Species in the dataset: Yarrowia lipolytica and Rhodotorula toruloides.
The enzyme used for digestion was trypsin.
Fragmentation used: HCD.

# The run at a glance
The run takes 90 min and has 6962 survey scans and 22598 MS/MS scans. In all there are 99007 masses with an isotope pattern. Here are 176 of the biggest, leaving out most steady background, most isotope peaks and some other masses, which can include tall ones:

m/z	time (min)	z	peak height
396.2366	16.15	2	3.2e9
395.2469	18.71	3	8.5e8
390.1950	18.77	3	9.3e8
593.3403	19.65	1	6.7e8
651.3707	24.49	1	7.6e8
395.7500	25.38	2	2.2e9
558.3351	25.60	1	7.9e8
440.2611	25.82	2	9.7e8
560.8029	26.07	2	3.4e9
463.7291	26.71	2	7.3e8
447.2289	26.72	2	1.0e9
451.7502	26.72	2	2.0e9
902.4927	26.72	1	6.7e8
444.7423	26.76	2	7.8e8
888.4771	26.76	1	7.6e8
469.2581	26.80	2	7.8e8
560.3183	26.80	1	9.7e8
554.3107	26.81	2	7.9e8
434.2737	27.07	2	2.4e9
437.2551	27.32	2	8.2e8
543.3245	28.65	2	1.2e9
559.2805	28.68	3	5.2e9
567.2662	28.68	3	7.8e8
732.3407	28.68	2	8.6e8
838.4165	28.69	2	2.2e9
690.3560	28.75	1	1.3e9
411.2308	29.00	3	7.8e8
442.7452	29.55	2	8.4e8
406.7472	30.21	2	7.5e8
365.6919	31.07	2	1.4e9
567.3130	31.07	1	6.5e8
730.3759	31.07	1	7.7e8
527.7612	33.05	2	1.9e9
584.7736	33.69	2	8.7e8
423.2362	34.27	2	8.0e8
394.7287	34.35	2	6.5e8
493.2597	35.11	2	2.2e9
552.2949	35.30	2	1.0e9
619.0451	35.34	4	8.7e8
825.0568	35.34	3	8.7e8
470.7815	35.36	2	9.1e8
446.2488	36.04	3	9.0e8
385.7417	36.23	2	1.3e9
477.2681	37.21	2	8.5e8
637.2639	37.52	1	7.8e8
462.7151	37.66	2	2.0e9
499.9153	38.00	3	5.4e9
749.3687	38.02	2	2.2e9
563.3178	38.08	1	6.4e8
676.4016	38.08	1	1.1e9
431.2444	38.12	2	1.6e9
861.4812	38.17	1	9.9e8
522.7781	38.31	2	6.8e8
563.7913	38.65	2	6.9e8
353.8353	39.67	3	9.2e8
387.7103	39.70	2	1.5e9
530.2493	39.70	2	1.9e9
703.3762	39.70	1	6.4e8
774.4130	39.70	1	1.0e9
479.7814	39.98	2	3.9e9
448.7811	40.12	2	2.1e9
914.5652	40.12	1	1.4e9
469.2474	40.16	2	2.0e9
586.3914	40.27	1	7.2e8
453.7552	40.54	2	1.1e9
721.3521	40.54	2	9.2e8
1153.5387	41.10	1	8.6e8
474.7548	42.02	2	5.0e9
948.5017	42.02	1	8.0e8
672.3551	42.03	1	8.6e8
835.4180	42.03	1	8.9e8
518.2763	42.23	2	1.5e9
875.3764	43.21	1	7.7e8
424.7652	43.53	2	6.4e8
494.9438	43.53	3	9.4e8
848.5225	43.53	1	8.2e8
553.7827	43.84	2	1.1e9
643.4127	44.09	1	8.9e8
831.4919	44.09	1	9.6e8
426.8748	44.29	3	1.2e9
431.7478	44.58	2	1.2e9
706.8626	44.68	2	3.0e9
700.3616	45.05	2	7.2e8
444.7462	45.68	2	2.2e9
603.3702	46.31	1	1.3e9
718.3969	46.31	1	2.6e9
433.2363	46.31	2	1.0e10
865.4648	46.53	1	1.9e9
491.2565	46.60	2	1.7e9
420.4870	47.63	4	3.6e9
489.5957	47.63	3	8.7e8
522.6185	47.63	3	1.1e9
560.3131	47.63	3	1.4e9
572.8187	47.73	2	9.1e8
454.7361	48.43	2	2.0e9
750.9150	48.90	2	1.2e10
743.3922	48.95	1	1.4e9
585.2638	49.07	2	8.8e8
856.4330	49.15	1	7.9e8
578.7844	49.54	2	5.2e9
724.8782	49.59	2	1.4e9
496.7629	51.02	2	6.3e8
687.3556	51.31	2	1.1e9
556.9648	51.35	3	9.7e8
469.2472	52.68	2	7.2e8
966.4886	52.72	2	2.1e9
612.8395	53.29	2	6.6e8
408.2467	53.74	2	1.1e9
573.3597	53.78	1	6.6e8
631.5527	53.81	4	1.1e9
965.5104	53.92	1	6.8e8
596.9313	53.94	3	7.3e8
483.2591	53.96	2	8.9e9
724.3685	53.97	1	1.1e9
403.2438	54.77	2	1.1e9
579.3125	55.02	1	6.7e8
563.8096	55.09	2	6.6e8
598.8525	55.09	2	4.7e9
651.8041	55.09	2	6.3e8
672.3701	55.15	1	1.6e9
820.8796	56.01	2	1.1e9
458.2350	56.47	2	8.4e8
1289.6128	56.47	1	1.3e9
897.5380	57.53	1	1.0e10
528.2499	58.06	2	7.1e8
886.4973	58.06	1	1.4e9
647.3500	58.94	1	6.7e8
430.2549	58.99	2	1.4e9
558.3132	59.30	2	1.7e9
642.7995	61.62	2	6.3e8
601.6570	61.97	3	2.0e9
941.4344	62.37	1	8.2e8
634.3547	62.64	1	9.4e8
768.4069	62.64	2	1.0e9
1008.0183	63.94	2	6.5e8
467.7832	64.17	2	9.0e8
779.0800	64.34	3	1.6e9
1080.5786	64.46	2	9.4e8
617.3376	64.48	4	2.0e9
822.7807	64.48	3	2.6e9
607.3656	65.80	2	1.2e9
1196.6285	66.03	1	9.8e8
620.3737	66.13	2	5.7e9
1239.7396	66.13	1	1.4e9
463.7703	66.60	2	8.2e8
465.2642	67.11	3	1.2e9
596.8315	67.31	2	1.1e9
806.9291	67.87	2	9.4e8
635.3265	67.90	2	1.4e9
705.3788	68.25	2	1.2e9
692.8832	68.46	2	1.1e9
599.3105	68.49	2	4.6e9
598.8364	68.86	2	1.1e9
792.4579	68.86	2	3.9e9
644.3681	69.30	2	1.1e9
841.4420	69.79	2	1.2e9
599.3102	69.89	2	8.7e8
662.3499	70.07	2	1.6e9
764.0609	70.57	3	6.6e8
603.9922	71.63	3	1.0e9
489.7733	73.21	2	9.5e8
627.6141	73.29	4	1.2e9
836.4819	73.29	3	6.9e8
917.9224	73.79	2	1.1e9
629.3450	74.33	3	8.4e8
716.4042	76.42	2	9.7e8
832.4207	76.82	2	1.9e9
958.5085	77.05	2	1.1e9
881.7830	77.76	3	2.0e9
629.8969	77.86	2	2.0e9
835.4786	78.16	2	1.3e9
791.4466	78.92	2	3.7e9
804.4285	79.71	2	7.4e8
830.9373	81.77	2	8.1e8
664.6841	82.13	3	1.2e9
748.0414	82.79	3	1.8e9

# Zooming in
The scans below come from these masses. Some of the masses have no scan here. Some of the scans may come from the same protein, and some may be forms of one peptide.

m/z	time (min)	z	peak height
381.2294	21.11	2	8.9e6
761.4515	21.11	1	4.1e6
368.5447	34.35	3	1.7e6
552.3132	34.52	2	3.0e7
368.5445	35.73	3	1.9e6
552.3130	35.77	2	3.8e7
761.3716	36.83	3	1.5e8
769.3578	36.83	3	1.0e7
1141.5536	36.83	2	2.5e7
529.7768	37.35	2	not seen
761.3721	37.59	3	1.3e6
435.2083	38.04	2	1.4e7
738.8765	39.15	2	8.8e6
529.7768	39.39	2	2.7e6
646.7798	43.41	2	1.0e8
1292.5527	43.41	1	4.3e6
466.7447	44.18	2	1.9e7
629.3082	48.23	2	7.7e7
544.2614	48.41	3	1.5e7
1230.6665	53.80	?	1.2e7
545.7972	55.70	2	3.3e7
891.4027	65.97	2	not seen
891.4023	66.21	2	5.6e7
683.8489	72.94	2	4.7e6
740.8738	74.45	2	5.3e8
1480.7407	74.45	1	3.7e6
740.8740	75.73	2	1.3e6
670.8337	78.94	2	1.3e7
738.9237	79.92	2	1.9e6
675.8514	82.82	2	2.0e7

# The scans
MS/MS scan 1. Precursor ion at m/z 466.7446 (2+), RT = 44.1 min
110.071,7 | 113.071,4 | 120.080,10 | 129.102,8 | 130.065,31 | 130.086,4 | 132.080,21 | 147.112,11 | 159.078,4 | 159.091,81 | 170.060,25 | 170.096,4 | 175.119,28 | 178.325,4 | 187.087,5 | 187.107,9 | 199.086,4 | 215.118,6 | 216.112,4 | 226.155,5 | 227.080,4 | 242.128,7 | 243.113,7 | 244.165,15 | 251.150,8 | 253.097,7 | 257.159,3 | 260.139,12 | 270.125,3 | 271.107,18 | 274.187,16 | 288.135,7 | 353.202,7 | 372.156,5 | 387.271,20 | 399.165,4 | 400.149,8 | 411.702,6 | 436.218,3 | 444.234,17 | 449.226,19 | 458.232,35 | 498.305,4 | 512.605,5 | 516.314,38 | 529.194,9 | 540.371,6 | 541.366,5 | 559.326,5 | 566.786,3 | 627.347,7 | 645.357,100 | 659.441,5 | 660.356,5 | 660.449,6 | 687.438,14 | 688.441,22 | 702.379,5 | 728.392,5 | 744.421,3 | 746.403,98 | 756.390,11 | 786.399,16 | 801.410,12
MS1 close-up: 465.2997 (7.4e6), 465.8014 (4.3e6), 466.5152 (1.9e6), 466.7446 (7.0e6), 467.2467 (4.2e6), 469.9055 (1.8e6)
Fragment ions:
175.119 → y1 +R
274.187 → y2 +V
387.271 → y3 +L
516.314 → y4 +E
645.357 → y5 +E
746.403 → y6 +T
288.135 → b2 +WT
257.159 → y2-NH3
498.305 → y4-H2O
627.347 → y5-H2O
728.392 → y6-H2O
270.125 → b2-H2O
399.165 → b3-H2O
260.139 → a2
458.232 → p-NH3++
159.091 → immonium W
Peptide call: WTEELVR
Confidence: 99%
Source protein: Uncharacterized protein (FGENESH: predicted gene_2.374, A0A0K3C6Q1)

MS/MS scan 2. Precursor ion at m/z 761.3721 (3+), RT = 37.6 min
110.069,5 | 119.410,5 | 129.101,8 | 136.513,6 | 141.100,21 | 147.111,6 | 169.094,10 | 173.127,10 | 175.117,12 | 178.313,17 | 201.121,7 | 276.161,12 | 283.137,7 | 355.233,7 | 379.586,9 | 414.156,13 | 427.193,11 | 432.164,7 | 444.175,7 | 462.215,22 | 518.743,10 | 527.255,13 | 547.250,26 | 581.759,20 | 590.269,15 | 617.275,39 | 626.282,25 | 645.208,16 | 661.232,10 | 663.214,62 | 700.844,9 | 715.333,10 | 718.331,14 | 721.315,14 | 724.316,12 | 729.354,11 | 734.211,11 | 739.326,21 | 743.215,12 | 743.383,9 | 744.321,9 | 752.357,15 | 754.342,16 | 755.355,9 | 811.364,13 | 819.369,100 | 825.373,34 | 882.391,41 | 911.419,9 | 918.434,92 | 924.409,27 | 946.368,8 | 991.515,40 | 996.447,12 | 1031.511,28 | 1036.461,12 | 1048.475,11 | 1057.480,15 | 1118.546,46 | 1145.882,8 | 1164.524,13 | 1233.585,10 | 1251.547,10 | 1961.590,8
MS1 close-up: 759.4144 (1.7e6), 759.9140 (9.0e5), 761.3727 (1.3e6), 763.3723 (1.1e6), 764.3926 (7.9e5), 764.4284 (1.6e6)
Fragment ions:
147.111 → y1 +K
462.215 → y4 +GEE
590.269 → y5 +Q
718.331 → y6 +Q
819.369 → y7 +T
918.434 → y8 +V
1031.511 → y9 +L
1118.546 → y10 +S
700.844 → y13++ +PGQ
729.354 → y14++ +G
169.094 → b2 +AP
754.342 → b7
825.373 → b8 +A
882.391 → b9 +G
1036.461 → b11 +PG
518.743 → b11++
1164.524 → b12 +Q
1251.547 → b13 +S
626.282 → b13++
129.101 → y1-H2O
617.275 → b13-H2O++
141.100 → a2
755.355 → p-H2O+++
283.137 → internal-PGQ
110.069 → immonium H
Peptide call: APPTHSYAGPGQSLVTQQGEEK
Confidence: 99%
Source protein: cAMP-dependent protein kinase regulatory subunit (FGENESH: predicted gene_6.472, A0A0K3CD72)

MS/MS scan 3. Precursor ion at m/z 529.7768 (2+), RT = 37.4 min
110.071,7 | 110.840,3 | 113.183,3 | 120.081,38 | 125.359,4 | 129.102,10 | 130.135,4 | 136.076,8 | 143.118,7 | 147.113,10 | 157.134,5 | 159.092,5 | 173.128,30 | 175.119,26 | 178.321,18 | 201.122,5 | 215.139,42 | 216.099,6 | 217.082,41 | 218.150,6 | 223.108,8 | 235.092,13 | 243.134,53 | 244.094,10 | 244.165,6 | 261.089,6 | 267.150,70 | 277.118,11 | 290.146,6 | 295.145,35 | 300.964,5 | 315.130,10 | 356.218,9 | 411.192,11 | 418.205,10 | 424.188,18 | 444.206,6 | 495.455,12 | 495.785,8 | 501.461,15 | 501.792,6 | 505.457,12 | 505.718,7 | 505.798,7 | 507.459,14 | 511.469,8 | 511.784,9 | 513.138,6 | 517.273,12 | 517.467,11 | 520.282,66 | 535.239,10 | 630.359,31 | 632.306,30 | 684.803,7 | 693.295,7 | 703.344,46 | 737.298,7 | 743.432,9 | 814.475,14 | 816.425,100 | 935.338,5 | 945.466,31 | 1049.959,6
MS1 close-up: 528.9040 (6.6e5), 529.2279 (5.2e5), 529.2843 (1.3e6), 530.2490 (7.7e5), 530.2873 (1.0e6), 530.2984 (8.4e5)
Fragment ions:
175.119 → y1 +R
290.146 → y2 +D
517.273 → y4 +QV
632.306 → y5 +D
703.344 → y6 +A
816.425 → y7 +L
945.466 → y8 +E
243.134 → b2 +IE
356.218 → b3 +L
215.139 → a2
315.130 → internal-ADQ
Peptide call: IELADQVDR
Confidence: 99%
Source protein: BY PROTMAP: gi|472581761|gb|EMS19476.1| anucleate primary sterigmata protein b [Rhodosporidium toruloides NP11] gi|647402497|emb|CDR48730.1| RHTO0S20e00122g1_1 [Rhodosporidium toruloides] (FGENESH: predicted gene_15.2, A0A0K3CQX1)

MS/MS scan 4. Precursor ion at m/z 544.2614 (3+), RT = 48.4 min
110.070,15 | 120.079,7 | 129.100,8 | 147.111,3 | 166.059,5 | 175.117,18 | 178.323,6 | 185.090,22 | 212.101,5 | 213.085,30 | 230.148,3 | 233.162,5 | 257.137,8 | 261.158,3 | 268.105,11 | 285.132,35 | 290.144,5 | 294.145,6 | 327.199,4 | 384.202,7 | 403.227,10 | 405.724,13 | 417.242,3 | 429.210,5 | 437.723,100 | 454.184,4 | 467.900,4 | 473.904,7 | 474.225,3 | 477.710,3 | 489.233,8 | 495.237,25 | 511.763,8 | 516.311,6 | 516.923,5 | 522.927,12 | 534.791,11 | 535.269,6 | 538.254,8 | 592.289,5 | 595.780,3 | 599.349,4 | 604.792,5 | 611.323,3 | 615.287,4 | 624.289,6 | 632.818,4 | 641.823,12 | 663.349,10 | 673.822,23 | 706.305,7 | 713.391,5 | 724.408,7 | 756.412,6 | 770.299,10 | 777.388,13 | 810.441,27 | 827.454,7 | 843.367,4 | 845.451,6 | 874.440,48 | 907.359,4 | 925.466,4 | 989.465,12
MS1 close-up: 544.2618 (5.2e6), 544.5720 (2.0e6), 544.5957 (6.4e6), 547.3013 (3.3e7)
Fragment ions:
147.111 → y1 +K
294.145 → y2 +M(+15.99)
212.101 → y3++ +E
770.299 → y6 +TMD
907.359 → y7 +H
454.184 → y7++
624.289 → y10++ +LNL
673.822 → y11++ +V
495.237 → y12+++ +H
285.132 → b2 +FH
384.202 → b3 +V
611.323 → b5 +LN
724.408 → b6 +L
604.792 → b10++
129.100 → y1-H2O
230.148 → y2-CH4SO
706.305 → y6-CH4SO
592.289 → y10-CH4SO++
615.287 → y10-H2O++
641.823 → y11-CH4SO++
595.780 → b10-H2O++
257.137 → a2
522.927 → p-CH4SO+++
538.254 → p-H2O+++
327.199 → internal-VLN
110.070 → immonium H
120.079 → immonium F
Peptide call: FHVLNLHTMDEM(+15.99)K
Confidence: 99%
Source protein: Putative ribosomal large subunit assembly and maintenance-related protein (AAT19DRAFT_13482, A0A2T0AEM7)

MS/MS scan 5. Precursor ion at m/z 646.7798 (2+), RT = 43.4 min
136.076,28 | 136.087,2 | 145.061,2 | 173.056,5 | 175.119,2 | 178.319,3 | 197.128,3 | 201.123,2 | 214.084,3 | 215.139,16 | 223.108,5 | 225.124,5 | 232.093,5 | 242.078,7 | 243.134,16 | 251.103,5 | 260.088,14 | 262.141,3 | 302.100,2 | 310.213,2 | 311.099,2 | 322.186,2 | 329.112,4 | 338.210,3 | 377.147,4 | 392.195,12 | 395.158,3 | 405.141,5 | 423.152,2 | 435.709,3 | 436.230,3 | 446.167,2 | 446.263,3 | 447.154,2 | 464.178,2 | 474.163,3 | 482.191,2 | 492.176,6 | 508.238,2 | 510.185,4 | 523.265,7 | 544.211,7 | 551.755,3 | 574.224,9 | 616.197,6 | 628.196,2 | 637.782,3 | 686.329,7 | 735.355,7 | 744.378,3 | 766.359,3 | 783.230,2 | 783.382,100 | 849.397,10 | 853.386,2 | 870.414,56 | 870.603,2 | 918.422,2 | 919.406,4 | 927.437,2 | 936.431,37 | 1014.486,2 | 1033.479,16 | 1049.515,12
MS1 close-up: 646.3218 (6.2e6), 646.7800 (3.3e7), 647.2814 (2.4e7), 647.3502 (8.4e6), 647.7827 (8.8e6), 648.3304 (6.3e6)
Fragment ions:
175.119 → y1 +R
322.186 → y2 +F
436.230 → y3 +N
523.265 → y4 +S
686.329 → y5 +Y
783.382 → y6 +P
392.195 → y6++
870.414 → y7 +S
435.709 → y7++
1033.479 → y8 +Y
173.056 → b2 +DG
260.088 → b3 +S
423.152 → b4 +Y
510.185 → b5 +S
766.359 → y6-NH3
853.386 → y7-NH3
508.238 → y8-H2O++
551.755 → y9-H2O++
242.078 → b3-H2O
405.141 → b4-H2O
492.176 → b5-H2O
145.061 → a2
232.093 → a3
395.158 → a4
482.191 → a5
637.782 → p-H2O++
223.108 → internal-SY-CO
251.103 → internal-SY
136.076 → immonium Y
Peptide call: DGSYSPYSNFR
Confidence: 99%
Source protein: Cytidine deaminase (FGENESH: predicted gene_9.9, A0A0K3CJH5)

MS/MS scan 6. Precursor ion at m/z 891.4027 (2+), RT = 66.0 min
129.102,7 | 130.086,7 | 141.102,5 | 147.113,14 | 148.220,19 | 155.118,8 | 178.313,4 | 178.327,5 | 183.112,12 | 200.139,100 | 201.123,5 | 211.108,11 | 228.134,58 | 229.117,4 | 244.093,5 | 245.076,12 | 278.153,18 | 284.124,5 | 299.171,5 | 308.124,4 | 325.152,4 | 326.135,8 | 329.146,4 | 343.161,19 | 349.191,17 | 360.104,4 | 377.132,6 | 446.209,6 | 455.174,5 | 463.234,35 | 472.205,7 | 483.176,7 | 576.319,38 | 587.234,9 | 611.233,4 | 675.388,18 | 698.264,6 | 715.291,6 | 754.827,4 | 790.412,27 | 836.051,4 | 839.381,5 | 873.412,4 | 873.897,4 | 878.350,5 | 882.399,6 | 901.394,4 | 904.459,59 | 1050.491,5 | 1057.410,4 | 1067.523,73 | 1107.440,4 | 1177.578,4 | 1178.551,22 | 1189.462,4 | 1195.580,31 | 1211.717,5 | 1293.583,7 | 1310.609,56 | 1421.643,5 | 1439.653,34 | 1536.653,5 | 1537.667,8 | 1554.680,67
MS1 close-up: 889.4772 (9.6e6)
Fragment ions:
147.113 → y1 +K
278.153 → y2 +M
349.191 → y3 +A
463.234 → y4 +N
576.319 → y5 +L
675.388 → y6 +V
790.412 → y7 +D
904.459 → y8 +N
1067.523 → y9 +Y
1195.580 → y10 +Q
1310.609 → y11 +D
1439.653 → y12 +E
1554.680 → y13 +D
228.134 → b2 +NL
343.161 → b3 +D
472.205 → b4 +E
587.234 → b5 +D
715.291 → b6 +Q
878.350 → b7 +Y
129.102 → y1-H2O
130.086 → y1-NH3
446.209 → y4-NH3
1050.491 → y9-NH3
1177.578 → y10-H2O
1178.551 → y10-NH3
1293.583 → y11-NH3
1421.643 → y12-H2O
211.108 → b2-NH3
325.152 → b3-H2O
326.135 → b3-NH3
455.174 → b4-NH3
698.264 → b6-NH3
1189.462 → b10-NH3
200.139 → a2
882.399 → p-H2O++
201.123 → internal-LD-CO
229.117 → internal-LD
244.093 → internal-DQ
245.076 → internal-DE
299.171 → internal-LNA
329.146 → internal-NDV
360.104 → internal-DED
Peptide call: NLDEDQYNDVLNAMK
Confidence: 99%
Source protein: cAMP-dependent protein kinase regulatory subunit (FGENESH: predicted gene_6.472, A0A0K3CD72)

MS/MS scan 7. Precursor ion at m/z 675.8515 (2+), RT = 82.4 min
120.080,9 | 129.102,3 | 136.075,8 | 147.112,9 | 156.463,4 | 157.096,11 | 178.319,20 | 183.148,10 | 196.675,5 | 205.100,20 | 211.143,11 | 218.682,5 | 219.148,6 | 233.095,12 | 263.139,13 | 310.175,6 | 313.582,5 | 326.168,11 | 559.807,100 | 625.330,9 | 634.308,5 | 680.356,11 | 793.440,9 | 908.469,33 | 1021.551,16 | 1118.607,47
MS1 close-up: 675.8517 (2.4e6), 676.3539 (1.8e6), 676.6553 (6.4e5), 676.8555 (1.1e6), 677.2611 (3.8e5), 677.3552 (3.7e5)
Fragment ions:
147.112 → y1 +K
310.175 → y2 +Y
680.356 → y6
793.440 → y7 +L
908.469 → y8 +D
1021.551 → y9 +L
1118.607 → y10 +P
559.807 → y10++
625.330 → y11++ +M
233.095 → b2 +TM
129.102 → y1-H2O
205.100 → a2
183.148 → internal-PL-CO
211.143 → internal-PL
326.168 → internal-PLD
136.075 → immonium Y
Peptide call: TMPLDLADALYK
Confidence: 99%
Source protein: Non-structural maintenance of chromosomes element 1 homolog (FGENESH: predicted gene_1.438, A0A0K3C7C2)

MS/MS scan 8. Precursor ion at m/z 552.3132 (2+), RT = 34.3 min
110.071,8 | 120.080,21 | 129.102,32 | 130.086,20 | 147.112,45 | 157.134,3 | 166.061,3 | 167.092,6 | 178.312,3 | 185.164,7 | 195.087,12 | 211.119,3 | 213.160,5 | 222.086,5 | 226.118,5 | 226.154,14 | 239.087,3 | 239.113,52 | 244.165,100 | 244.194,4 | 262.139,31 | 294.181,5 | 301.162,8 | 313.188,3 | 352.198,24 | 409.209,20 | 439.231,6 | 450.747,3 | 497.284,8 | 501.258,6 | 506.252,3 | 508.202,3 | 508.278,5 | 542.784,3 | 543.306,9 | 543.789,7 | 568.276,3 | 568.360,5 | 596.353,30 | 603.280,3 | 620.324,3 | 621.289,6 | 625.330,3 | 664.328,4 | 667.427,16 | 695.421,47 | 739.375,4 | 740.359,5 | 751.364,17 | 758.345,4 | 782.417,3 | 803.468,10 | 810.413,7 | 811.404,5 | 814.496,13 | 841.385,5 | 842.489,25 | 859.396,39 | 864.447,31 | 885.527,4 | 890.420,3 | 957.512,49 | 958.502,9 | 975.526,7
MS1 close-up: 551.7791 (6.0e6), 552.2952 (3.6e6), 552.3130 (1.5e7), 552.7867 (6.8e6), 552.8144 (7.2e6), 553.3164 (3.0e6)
Fragment ions:
147.112 → y1 +K
262.139 → y2 +D
409.209 → y3 +F
508.278 → y4 +V
803.468 → y7 +PVV
301.162 → b3 +GSR
497.284 → b5 +PV
596.353 → b6 +V
695.421 → b7 +V
842.489 → b8 +F
957.512 → b9 +D
129.102 → y1-H2O
130.086 → y1-NH3
568.360 → a6
667.427 → a7
814.496 → a8
543.306 → p-H2O++
120.080 → immonium F
Peptide call: GSRPVVVFDK
Confidence: 99%
Source protein: Putative ribosomal large subunit assembly and maintenance-related protein (AAT19DRAFT_13482, A0A2T0AEM7)
Probably co-isolated: THLSFSADPK, 2+, precursor 551.78. Ions: b2 239.113, y2 244.165, b3 352.198, b4 439.231, y6 664.328, y7 751.364, b8 859.396, y8 864.447

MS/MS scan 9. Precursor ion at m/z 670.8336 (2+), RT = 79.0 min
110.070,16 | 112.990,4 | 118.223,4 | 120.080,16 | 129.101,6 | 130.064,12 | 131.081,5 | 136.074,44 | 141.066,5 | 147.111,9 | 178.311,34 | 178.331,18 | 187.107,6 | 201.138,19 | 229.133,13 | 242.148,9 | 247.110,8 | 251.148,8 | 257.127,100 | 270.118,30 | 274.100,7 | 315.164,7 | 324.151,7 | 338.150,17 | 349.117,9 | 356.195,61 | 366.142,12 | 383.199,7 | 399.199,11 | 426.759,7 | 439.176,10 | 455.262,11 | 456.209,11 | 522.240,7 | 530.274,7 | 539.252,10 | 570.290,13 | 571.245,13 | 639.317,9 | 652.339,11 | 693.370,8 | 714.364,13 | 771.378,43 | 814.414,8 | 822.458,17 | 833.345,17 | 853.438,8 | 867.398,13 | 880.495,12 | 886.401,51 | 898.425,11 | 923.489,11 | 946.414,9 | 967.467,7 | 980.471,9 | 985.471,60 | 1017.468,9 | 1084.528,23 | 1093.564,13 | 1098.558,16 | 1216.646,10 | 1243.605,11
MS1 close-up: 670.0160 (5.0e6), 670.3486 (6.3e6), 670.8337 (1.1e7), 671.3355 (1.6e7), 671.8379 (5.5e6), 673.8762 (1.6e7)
Fragment ions: no ion series assigned
Peptide call: none found

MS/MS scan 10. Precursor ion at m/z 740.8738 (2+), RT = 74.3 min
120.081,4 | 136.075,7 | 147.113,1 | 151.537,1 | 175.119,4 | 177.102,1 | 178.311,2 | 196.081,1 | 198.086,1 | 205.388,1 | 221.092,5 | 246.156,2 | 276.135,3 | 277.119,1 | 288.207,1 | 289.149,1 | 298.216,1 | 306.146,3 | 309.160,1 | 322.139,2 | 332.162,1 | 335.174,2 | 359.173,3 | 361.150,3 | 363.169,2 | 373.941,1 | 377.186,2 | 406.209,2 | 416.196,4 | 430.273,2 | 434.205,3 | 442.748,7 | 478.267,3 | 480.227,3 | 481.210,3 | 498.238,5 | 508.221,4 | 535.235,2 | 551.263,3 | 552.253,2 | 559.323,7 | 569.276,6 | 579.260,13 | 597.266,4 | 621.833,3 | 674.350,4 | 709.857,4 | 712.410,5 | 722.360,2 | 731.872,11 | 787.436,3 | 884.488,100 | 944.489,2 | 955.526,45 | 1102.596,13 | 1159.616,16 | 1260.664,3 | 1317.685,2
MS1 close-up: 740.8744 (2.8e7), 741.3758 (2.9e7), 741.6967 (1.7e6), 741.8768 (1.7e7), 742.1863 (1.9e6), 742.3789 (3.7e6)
Fragment ions:
175.119 → y1 +R
246.156 → y2 +A
559.323 → y5 +EAL
674.350 → y6 +D
787.436 → y7 +L
884.488 → y8 +P
442.748 → y8++
955.526 → y9 +A
478.267 → y9++
1102.596 → y10 +F
1159.616 → y11 +G
1260.664 → y12 +T
1317.685 → y13 +G
221.092 → b2 +YG
322.139 → b3 +T
597.266 → b6 +GFA
621.833 → y12-H2O++
361.150 → b4-H2O
508.221 → b5-H2O
579.260 → b6-H2O
569.276 → a6
731.872 → p-H2O++
276.135 → internal-GFA
306.146 → internal-TGF
363.169 → internal-GTGF
377.186 → internal-TGFA
120.081 → immonium F
136.075 → immonium Y
Peptide call: YGTGFAPLDEALAR
Confidence: 99%
Source protein: Imidazoleglycerol-phosphate dehydratase (FGENESH: predicted gene_1.299, A0A0K3C6F9)

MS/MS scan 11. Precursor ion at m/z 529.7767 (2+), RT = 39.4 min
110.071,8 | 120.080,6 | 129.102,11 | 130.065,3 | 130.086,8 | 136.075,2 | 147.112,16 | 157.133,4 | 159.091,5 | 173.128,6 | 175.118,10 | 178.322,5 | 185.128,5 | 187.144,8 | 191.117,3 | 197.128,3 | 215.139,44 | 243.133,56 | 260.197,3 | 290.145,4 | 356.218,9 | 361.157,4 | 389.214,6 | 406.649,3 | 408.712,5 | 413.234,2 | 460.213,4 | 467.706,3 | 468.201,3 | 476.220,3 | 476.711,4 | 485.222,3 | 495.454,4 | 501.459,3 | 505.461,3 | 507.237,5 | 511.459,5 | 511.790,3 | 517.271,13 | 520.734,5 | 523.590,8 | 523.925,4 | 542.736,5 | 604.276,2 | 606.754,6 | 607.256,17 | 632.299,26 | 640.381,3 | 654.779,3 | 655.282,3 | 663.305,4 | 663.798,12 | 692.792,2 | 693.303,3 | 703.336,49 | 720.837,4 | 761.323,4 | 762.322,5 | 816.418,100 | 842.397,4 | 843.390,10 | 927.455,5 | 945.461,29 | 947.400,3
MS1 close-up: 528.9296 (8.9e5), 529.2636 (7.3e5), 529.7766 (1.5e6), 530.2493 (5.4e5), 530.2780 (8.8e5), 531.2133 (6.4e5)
The same precursor as scan 3, but 2 min later. The peaks in common include that scan's b3, y1, y2, y4, y5, y6, y7 and y8.
Fragment ions:
175.118 → y1 +R
290.145 → y2 +D
389.214 → y3 +V
517.271 → y4 +Q
632.299 → y5 +D
703.336 → y6 +A
816.418 → y7 +L
408.712 → y7++
945.461 → y8 +E
243.133 → b2 +IE
356.218 → b3 +L
927.455 → y8-H2O
215.139 → a2
157.133 → internal-LA-CO
185.128 → internal-LA
Peptide call: IELADQVDR
Confidence: 99%
Source protein: BY PROTMAP: gi|472581761|gb|EMS19476.1| anucleate primary sterigmata protein b [Rhodosporidium toruloides NP11] gi|647402497|emb|CDR48730.1| RHTO0S20e00122g1_1 [Rhodosporidium toruloides] (FGENESH: predicted gene_15.2, A0A0K3CQX1)

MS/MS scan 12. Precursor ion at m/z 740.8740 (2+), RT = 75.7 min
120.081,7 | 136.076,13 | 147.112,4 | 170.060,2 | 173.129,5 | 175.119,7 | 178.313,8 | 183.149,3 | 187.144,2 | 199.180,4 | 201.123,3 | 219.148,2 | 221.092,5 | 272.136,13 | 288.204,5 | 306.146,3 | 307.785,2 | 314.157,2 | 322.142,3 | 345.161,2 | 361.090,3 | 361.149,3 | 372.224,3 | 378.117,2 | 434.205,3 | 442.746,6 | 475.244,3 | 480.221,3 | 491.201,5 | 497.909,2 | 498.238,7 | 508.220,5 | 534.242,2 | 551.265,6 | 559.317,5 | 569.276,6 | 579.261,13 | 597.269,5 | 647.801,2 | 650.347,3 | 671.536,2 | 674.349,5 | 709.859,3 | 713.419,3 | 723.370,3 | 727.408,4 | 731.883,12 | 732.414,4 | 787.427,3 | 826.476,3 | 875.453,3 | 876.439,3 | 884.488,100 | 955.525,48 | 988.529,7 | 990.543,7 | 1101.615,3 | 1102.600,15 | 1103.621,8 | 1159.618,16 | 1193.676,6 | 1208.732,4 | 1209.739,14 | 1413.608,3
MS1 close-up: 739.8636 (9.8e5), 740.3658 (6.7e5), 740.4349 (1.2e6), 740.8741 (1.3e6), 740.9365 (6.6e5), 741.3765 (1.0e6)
The same precursor as scan 10. Recurring here: scan 10's y5, y6, y7, y8, y8++, y9, y10 and y11.
Fragment ions:
175.119 → y1 +R
559.317 → y5
674.349 → y6 +D
787.427 → y7 +L
884.488 → y8 +P
442.746 → y8++
955.525 → y9 +A
1102.600 → y10 +F
1159.618 → y11 +G
221.092 → b2 +YG
322.142 → b3 +T
597.269 → b6 +GFA
650.347 → y13-H2O++
361.149 → b4-H2O
508.220 → b5-H2O
579.261 → b6-H2O
569.276 → a6
731.883 → p-H2O++
306.146 → internal-TGF
120.081 → immonium F
136.076 → immonium Y
Peptide call: YGTGFAPLDEALAR
Confidence: 98%
Source protein: Imidazoleglycerol-phosphate dehydratase (FGENESH: predicted gene_1.299, A0A0K3C6F9)

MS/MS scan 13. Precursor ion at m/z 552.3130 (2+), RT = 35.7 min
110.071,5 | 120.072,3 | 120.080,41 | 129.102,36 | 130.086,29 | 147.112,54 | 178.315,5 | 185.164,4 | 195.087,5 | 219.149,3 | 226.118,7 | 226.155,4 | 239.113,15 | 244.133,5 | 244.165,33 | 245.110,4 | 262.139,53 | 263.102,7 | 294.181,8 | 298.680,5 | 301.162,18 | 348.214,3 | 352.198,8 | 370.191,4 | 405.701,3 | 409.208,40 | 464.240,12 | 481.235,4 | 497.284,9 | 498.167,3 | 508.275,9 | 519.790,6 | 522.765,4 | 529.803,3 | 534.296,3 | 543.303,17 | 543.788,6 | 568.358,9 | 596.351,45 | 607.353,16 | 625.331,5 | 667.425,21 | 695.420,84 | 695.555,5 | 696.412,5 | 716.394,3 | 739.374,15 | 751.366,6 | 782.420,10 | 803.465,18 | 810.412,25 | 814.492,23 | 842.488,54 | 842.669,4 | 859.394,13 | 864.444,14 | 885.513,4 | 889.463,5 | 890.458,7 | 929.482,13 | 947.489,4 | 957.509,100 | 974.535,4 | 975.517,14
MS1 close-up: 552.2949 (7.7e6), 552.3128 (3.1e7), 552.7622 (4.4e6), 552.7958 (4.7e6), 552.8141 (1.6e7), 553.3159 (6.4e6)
The same precursor as scan 8. Recurring here: scan 8's b7, b8, b9, y1, y2, y3, y4 and y7.
Fragment ions:
147.112 → y1 +K
262.139 → y2 +D
409.208 → y3 +F
508.275 → y4 +V
803.465 → y7 +PVV
301.162 → b3 +GSR
497.284 → b5 +PV
596.351 → b6 +V
298.680 → b6++
695.420 → b7 +V
348.214 → b7++
842.488 → b8 +F
957.509 → b9 +D
129.102 → y1-H2O
130.086 → y1-NH3
245.110 → y2-NH3
568.358 → a6
667.425 → a7
814.492 → a8
263.102 → internal-FD
120.080 → immonium F
Peptide call: GSRPVVVFDK
Confidence: 99%
Source protein: Putative ribosomal large subunit assembly and maintenance-related protein (AAT19DRAFT_13482, A0A2T0AEM7)

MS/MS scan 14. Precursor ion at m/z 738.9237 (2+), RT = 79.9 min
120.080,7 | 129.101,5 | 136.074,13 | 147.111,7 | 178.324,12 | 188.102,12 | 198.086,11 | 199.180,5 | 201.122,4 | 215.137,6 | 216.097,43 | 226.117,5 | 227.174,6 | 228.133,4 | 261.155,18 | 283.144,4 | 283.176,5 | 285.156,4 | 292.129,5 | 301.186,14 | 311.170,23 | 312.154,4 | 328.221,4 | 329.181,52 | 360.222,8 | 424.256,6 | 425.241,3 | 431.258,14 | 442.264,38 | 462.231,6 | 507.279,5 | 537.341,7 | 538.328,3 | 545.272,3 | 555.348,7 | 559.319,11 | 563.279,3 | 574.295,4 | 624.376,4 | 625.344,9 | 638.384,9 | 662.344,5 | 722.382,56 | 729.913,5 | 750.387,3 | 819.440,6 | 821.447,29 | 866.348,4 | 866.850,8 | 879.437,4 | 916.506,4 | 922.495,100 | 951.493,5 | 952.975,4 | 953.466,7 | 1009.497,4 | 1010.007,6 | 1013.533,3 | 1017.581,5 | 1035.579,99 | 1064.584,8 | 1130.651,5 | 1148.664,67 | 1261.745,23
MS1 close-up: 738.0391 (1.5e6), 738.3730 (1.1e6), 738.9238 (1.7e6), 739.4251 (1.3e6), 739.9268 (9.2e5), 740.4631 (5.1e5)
Fragment ions:
147.111 → y1 +K
261.155 → y2 +N
360.222 → y3 +V
431.258 → y4 +A
559.319 → y5 +Q
722.382 → y6 +Y
821.447 → y7 +V
922.495 → y8 +T
1035.579 → y9 +L
1148.664 → y10 +L
1261.745 → y11 +L
216.097 → b2 +NT
329.181 → b3 +L
442.264 → b4 +L
555.348 → b5 +L
129.101 → y1-H2O
1130.651 → y10-H2O
198.086 → b2-H2O
311.170 → b3-H2O
312.154 → b3-NH3
424.256 → b4-H2O
425.241 → b4-NH3
537.341 → b5-H2O
638.384 → b6-H2O
188.102 → a2
301.186 → a3
729.913 → p-H2O++
199.180 → internal-LL-CO
201.122 → internal-TV
215.137 → internal-TL
227.174 → internal-LL
285.156 → internal-AVN
292.129 → internal-YQ
328.221 → internal-TLL
462.231 → internal-VYQA
136.074 → immonium Y
Peptide call: NTLLLTVYQAVNK
Confidence: 99%
Source protein: BY PROTMAP: gi|472581761|gb|EMS19476.1| anucleate primary sterigmata protein b [Rhodosporidium toruloides NP11] gi|647402497|emb|CDR48730.1| RHTO0S20e00122g1_1 [Rhodosporidium toruloides] (FGENESH: predicted gene_15.2, A0A0K3CQX1)

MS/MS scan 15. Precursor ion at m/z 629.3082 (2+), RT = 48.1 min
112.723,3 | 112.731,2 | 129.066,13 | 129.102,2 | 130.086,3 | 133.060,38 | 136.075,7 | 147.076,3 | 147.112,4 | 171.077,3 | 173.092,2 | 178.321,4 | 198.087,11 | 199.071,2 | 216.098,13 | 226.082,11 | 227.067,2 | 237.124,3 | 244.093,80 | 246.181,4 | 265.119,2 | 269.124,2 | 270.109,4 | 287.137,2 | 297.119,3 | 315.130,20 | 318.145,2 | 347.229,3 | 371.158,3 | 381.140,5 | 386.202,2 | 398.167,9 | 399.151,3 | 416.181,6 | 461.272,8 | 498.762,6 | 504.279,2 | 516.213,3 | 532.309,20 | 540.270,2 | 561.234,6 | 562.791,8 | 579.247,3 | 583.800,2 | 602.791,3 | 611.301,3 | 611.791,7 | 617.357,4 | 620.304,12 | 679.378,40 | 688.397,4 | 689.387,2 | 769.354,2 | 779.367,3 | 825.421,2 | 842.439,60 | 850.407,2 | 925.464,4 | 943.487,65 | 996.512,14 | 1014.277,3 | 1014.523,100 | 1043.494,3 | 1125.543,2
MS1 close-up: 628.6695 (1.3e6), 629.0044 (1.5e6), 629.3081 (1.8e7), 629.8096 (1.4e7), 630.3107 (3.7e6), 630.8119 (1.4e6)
Fragment ions:
147.112 → y1 +K
246.181 → y2 +V
347.229 → y3 +T
461.272 → y4 +N
532.309 → y5 +A
679.378 → y6 +F
842.439 → y7 +Y
943.487 → y8 +T
1014.523 → y9 +A
244.093 → b2 +N(+0.98)Q
315.130 → b3 +A
416.181 → b4 +T
129.102 → y1-H2O
130.086 → y1-NH3
825.421 → y7-NH3
996.512 → y9-H2O
498.762 → y9-H2O++
562.791 → y10-H2O++
226.082 → b2-H2O
227.067 → b2-NH3
297.119 → b3-H2O
398.167 → b4-H2O
399.151 → b4-NH3
561.234 → b5-H2O
216.098 → a2
287.137 → a3
620.304 → p-H2O++
173.092 → internal-AT
237.124 → internal-TY-CO
265.119 → internal-TY
386.202 → internal-ANTV
136.075 → immonium Y
Peptide call: N(+0.98)QATYFANTVK
Confidence: 75%
Not ruled out: NQ(+0.98)ATYFANTVK (25%)
The peaks do not settle the modification site.
Source protein: GDP/GTP exchange factor Sec2p (Rt10032_c09g3883, A0A511KJ09)

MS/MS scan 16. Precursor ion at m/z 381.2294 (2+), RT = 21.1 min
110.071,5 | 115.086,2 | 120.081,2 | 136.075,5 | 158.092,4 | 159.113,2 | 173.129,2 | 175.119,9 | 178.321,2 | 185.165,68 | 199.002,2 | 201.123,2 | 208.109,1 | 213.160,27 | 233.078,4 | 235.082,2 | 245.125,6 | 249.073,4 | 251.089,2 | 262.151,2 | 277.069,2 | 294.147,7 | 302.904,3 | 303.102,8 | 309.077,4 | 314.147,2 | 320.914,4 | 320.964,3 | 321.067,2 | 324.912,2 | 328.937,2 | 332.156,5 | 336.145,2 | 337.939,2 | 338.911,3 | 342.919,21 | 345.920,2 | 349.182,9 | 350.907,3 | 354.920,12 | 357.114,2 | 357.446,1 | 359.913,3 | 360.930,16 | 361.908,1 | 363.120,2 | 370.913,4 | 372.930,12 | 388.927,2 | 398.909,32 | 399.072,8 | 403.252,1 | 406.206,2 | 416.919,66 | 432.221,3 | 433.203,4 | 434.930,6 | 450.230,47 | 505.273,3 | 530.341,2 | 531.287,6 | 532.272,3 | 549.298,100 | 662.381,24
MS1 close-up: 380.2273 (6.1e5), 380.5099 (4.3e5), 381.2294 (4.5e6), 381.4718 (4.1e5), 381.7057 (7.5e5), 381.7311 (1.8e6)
Fragment ions:
175.119 → y1 +R
262.151 → y2 +S
349.182 → y3 +S
450.230 → y4 +T
549.298 → y5 +V
662.381 → y6 +L
213.160 → b2 +VL
158.092 → y1-NH3
245.125 → y2-NH3
332.156 → y3-NH3
432.221 → y4-H2O
433.203 → y4-NH3
531.287 → y5-H2O
532.272 → y5-NH3
185.165 → a2
173.129 → internal-VT-CO
201.123 → internal-VT
Peptide call: VLVTSSR
Confidence: 99%
Source protein: Putative ribosomal large subunit assembly and maintenance-related protein (AAT19DRAFT_13482, A0A2T0AEM7)

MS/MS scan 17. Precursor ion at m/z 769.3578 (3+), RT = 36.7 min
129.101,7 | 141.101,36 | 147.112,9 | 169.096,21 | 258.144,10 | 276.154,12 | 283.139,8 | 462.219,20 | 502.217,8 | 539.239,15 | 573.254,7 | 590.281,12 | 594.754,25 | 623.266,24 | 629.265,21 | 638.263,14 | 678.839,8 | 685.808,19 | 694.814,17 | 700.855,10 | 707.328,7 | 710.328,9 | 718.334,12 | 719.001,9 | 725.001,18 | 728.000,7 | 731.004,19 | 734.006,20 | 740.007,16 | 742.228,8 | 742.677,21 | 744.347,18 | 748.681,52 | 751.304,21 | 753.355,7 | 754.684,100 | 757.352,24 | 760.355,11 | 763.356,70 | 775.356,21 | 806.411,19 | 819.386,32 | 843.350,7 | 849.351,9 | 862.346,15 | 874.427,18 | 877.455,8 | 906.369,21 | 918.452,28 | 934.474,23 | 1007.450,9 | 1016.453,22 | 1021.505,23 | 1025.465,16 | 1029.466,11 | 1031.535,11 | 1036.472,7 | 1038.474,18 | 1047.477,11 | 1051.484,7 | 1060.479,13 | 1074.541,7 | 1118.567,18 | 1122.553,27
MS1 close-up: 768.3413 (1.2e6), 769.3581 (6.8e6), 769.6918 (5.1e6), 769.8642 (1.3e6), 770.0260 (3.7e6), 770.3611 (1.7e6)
Fragment ions: no ion series assigned
Peptide call: no confident match

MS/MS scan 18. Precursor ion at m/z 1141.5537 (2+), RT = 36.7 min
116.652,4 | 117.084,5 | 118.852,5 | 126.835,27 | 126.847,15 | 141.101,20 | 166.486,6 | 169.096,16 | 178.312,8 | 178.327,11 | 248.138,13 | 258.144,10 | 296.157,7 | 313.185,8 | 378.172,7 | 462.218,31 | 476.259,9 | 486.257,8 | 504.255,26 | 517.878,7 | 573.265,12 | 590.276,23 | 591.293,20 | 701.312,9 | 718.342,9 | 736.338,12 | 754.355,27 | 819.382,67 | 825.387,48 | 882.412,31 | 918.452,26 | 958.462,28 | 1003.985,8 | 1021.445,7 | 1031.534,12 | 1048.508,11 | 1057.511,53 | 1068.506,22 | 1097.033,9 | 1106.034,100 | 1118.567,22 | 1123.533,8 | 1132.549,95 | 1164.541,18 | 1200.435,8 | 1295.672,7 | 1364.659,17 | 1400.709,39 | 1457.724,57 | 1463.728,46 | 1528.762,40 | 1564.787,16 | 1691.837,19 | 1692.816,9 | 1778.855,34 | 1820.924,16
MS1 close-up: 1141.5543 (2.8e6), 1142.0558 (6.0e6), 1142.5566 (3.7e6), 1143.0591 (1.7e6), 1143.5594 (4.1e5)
Same neutral mass as scan 2, in a different charge state. The peaks in common include scan 2's b12, y4, y5, y6, y7, y8, y9 and y10.
Fragment ions:
462.218 → y4
590.276 → y5 +Q
718.342 → y6 +Q
819.382 → y7 +T
918.452 → y8 +V
1031.534 → y9 +L
1118.567 → y10 +S
1400.709 → y13 +PGQ
1457.724 → y14 +G
1528.762 → y15 +A
1691.837 → y16 +Y
1778.855 → y17 +S
958.462 → y18++ +H
1057.511 → y20++ +PT
1106.034 → y21++ +P
169.096 → b2 +AP
504.255 → b5 +PTH
591.293 → b6 +S
754.355 → b7 +Y
825.387 → b8 +A
882.412 → b9 +G
1164.541 → b12 +PGQ
1364.659 → b14 +SL
1463.728 → b15 +V
1564.787 → b16 +T
1692.816 → b17 +Q
1820.924 → b18 +Q
1003.985 → b20++ +GE
1068.506 → b21++ +E
258.144 → y2-H2O
701.312 → y6-NH3
1048.508 → y20-H2O++
1097.033 → y21-H2O++
248.138 → b3-H2O
736.338 → b7-H2O
141.101 → a2
476.259 → a5
1132.549 → p-H2O++
Peptide call: APPTHSYAGPGQSLVTQQGEEK
Confidence: 99%
Source protein: cAMP-dependent protein kinase regulatory subunit (FGENESH: predicted gene_6.472, A0A0K3CD72)

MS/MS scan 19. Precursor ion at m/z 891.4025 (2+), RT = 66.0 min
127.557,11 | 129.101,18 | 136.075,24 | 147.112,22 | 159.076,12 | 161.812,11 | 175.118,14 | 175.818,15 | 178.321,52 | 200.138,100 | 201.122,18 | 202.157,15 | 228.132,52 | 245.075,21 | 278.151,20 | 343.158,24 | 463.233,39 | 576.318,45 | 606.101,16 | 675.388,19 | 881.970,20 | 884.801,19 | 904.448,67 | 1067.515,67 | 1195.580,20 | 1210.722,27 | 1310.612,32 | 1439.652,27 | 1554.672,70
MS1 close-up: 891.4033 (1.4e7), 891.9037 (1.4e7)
The same precursor as scan 6 and at about the same time. Recurring here: that scan's y5, y6, y8, y9, y10, y11, y12 and y13.
Fragment ions:
147.112 → y1 +K
278.151 → y2 +M
463.233 → y4 +NA
576.318 → y5 +L
675.388 → y6 +V
904.448 → y8 +ND
1067.515 → y9 +Y
1195.580 → y10 +Q
1310.612 → y11 +D
1439.652 → y12 +E
1554.672 → y13 +D
228.132 → b2 +NL
343.158 → b3 +D
129.101 → y1-H2O
200.138 → a2
245.075 → internal-DE
136.075 → immonium Y
Peptide call: NLDEDQYNDVLNAMK
Confidence: 99%
Source protein: cAMP-dependent protein kinase regulatory subunit (FGENESH: predicted gene_6.472, A0A0K3CD72)

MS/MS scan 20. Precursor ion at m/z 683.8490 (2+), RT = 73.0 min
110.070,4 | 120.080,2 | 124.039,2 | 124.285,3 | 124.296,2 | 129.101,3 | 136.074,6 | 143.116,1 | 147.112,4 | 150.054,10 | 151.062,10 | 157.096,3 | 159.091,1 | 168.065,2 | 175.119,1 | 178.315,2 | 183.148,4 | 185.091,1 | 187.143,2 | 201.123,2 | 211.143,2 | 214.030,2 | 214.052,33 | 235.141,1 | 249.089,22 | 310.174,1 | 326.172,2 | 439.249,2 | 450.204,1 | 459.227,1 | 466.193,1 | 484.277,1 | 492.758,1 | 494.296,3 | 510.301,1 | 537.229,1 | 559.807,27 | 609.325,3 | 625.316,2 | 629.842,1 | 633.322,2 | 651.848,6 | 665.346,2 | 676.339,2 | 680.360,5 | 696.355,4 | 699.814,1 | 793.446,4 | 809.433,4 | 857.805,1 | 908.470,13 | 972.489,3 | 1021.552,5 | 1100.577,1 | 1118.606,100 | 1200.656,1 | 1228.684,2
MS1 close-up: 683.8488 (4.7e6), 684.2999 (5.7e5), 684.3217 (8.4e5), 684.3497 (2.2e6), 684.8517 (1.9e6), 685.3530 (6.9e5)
Against scan 7, the neutral mass is about 16.00 Da heavier. Recurring here: scan 7's y1, y2, y6, y7, y8, y9, y10 and y10++. Shifted by that mass, divided by the ion's charge: that scan's b2 to 249.089, y11++ to 633.322.
Fragment ions:
147.112 → y1 +K
310.174 → y2 +Y
494.296 → y4 +AL
609.325 → y5 +D
680.360 → y6 +A
793.446 → y7 +L
908.470 → y8 +D
1021.552 → y9 +L
1118.606 → y10 +P
559.807 → y10++
633.322 → y11++ +M(+15.99)
249.089 → b2 +TM(+15.99)
459.227 → b4 +PL
129.101 → y1-H2O
185.091 → b2-CH4SO
651.848 → p-CH4SO++
183.148 → internal-PL-CO
211.143 → internal-PL
326.172 → internal-PLD
625.316 → internal-PLDLAD
136.074 → immonium Y
Peptide call: TM(+15.99)PLDLADALYK
Confidence: 99%
Source protein: Non-structural maintenance of chromosomes element 1 homolog (FGENESH: predicted gene_1.438, A0A0K3C7C2)

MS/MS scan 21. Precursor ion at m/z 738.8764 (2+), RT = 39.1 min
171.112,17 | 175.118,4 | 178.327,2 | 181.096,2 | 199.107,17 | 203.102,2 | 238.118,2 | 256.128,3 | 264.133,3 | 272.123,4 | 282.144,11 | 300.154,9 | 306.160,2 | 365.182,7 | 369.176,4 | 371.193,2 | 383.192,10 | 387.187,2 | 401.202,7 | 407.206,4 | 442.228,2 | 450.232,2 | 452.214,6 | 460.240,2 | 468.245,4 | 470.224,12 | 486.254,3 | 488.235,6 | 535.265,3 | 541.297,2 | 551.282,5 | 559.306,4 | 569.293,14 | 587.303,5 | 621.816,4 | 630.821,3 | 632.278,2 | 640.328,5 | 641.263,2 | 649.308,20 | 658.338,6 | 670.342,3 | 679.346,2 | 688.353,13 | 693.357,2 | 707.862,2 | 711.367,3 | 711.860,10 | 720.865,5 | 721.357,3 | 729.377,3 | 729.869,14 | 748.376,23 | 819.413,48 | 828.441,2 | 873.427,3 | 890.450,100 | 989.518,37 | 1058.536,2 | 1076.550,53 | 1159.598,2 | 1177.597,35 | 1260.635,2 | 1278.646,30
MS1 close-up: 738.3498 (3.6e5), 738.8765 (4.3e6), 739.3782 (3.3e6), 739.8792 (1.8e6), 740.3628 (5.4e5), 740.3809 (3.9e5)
Fragment ions:
175.118 → y1 +R
306.160 → y2 +M
407.206 → y3 +T
535.265 → y4 +Q
649.308 → y5 +N
748.376 → y6 +V
819.413 → y7 +A
890.450 → y8 +A
989.518 → y9 +V
1076.550 → y10 +S
1177.597 → y11 +T
1278.646 → y12 +T
688.353 → y13++ +P
199.107 → b2 +TP
300.154 → b3 +T
401.202 → b4 +T
488.235 → b5 +S
587.303 → b6 +V
658.338 → b7 +A
729.377 → b8 +A
828.441 → b9 +V
632.278 → y5-NH3
873.427 → y8-NH3
486.254 → y9-H2O++
1058.536 → y10-H2O
1260.635 → y12-H2O
630.821 → y12-H2O++
679.346 → y13-H2O++
181.096 → b2-H2O
282.144 → b3-H2O
383.192 → b4-H2O
470.224 → b5-H2O
569.293 → b6-H2O
640.328 → b7-H2O
711.367 → b8-H2O
171.112 → a2
460.240 → a5
559.306 → a6
729.869 → p-H2O++
203.102 → internal-TT
387.187 → internal-PTTS
Peptide call: TPTTSVAAVNQTMR
Confidence: 99%
Source protein: GDP/GTP exchange factor Sec2p (Rt10032_c09g3883, A0A511KJ09)

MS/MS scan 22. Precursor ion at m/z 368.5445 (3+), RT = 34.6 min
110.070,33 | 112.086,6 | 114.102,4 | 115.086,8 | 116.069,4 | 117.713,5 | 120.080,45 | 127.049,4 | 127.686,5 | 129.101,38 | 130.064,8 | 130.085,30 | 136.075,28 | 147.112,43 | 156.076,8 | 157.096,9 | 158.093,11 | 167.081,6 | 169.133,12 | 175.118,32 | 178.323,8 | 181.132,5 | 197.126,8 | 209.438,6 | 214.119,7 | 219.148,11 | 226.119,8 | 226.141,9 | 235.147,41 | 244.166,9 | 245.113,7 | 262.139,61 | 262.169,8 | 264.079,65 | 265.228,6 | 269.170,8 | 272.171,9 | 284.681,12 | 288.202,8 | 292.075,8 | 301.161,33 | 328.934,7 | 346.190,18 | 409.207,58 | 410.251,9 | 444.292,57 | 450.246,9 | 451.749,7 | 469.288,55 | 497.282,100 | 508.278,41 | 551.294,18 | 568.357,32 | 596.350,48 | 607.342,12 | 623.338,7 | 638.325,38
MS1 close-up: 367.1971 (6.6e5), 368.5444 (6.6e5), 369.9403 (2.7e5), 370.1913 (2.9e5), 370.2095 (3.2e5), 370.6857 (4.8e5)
The same neutral mass as scan 8, in a different charge state and at about the same time. Shared peaks include that scan's b3, b5, b6, y1, y2, y3 and y4.
Fragment ions:
147.112 → y1 +K
262.139 → y2 +D
409.207 → y3 +F
508.278 → y4 +V
607.342 → y5 +V
301.161 → b3 +GSR
497.282 → b5 +PV
596.350 → b6 +V
129.101 → y1-H2O
130.085 → y1-NH3
245.113 → y2-NH3
127.049 → b2-H2O
469.288 → a5
568.357 → a6
169.133 → internal-PV-CO
197.126 → internal-PV
112.086 → immonium R-NH3
120.080 → immonium F
Peptide call: GSRPVVVFDK
Confidence: 99%
Source protein: Putative ribosomal large subunit assembly and maintenance-related protein (AAT19DRAFT_13482, A0A2T0AEM7)

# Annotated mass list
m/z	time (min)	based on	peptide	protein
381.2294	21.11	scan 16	VLVTSSR	Putative ribosomal large subunit assembly and maintenance-related protein (A0A2T0AEM7)
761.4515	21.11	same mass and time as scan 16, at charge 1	VLVTSSR	Putative ribosomal large subunit assembly and maintenance-related protein (A0A2T0AEM7)
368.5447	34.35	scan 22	GSRPVVVFDK	Putative ribosomal large subunit assembly and maintenance-related protein (A0A2T0AEM7)
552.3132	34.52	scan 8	GSRPVVVFDK	Putative ribosomal large subunit assembly and maintenance-related protein (A0A2T0AEM7)
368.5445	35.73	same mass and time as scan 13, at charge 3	GSRPVVVFDK	Putative ribosomal large subunit assembly and maintenance-related protein (A0A2T0AEM7)
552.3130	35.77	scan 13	GSRPVVVFDK	Putative ribosomal large subunit assembly and maintenance-related protein (A0A2T0AEM7)
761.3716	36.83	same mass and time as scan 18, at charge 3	APPTHSYAGPGQSLVTQQGEEK	cAMP-dependent protein kinase regulatory subunit (A0A0K3CD72)
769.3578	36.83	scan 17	unknown	-
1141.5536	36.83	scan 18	APPTHSYAGPGQSLVTQQGEEK	cAMP-dependent protein kinase regulatory subunit (A0A0K3CD72)
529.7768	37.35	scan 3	IELADQVDR	BY PROTMAP: gi|472581761|gb|EMS19476.1| anucleate primary sterigmata protein b [Rhodosporidium toruloides NP11] gi|647402497|emb|CDR48730.1| RHTO0S20e00122g1_1 [Rhodosporidium toruloides] (A0A0K3CQX1)
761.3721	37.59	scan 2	APPTHSYAGPGQSLVTQQGEEK	cAMP-dependent protein kinase regulatory subunit (A0A0K3CD72)
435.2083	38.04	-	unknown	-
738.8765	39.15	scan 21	TPTTSVAAVNQTMR	GDP/GTP exchange factor Sec2p (A0A511KJ09)
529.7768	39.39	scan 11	IELADQVDR	BY PROTMAP: gi|472581761|gb|EMS19476.1| anucleate primary sterigmata protein b [Rhodosporidium toruloides NP11] gi|647402497|emb|CDR48730.1| RHTO0S20e00122g1_1 [Rhodosporidium toruloides] (A0A0K3CQX1)
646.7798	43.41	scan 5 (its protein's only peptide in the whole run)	DGSYSPYSNFR	Cytidine deaminase (A0A0K3CJH5) (rests on one peptide)
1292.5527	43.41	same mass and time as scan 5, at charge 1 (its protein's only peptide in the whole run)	DGSYSPYSNFR	Cytidine deaminase (A0A0K3CJH5) (rests on one peptide)
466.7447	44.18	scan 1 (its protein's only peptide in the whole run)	WTEELVR	Uncharacterized protein (A0A0K3C6Q1) (rests on one peptide)
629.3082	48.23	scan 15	N(+0.98)QATYFANTVK (site uncertain)	GDP/GTP exchange factor Sec2p (A0A511KJ09)
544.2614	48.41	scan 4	FHVLNLHTMDEM(+15.99)K	Putative ribosomal large subunit assembly and maintenance-related protein (A0A2T0AEM7)
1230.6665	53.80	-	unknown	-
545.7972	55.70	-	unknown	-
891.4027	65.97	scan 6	NLDEDQYNDVLNAMK	cAMP-dependent protein kinase regulatory subunit (A0A0K3CD72)
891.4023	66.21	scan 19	NLDEDQYNDVLNAMK	cAMP-dependent protein kinase regulatory subunit (A0A0K3CD72)
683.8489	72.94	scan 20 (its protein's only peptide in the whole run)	TM(+15.99)PLDLADALYK	Non-structural maintenance of chromosomes element 1 homolog (A0A0K3C7C2) (rests on one peptide)
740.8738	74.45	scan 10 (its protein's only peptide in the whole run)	YGTGFAPLDEALAR	Imidazoleglycerol-phosphate dehydratase (A0A0K3C6F9) (rests on one peptide)
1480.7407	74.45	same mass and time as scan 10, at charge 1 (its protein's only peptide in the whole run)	YGTGFAPLDEALAR	Imidazoleglycerol-phosphate dehydratase (A0A0K3C6F9) (rests on one peptide)
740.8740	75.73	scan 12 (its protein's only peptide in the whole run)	YGTGFAPLDEALAR	Imidazoleglycerol-phosphate dehydratase (A0A0K3C6F9) (rests on one peptide)
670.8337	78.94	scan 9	unknown	-
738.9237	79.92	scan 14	NTLLLTVYQAVNK	BY PROTMAP: gi|472581761|gb|EMS19476.1| anucleate primary sterigmata protein b [Rhodosporidium toruloides NP11] gi|647402497|emb|CDR48730.1| RHTO0S20e00122g1_1 [Rhodosporidium toruloides] (A0A0K3CQX1)
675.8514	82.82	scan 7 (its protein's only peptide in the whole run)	TMPLDLADALYK	Non-structural maintenance of chromosomes element 1 homolog (A0A0K3C7C2) (rests on one peptide)

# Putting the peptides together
- Scans 2, 6, 18 and 19: 2 peptides of cAMP-dependent protein kinase regulatory subunit (FGENESH: predicted gene_6.472, A0A0K3CD72). These scans cover residues 252-266 and 300-321 of its 551 residues.
- Scans 3, 11 and 14: 2 peptides of BY PROTMAP: gi|472581761|gb|EMS19476.1| anucleate primary sterigmata protein b [Rhodosporidium toruloides NP11] gi|647402497|emb|CDR48730.1| RHTO0S20e00122g1_1 [Rhodosporidium toruloides] (FGENESH: predicted gene_15.2, A0A0K3CQX1). These scans cover residues 414-422 and 923-935 of its 1194 residues.
- Scans 4, 8, 13, 16 and 22: 3 peptides of Putative ribosomal large subunit assembly and maintenance-related protein (AAT19DRAFT_13482, A0A2T0AEM7). These scans cover residues 39-45, 119-131 and 139-148 of its 347 residues.
- Scans 15 and 21: 2 peptides of GDP/GTP exchange factor Sec2p (Rt10032_c09g3883, A0A511KJ09). These scans cover residues 495-508 and 1031-1041 of its 1189 residues.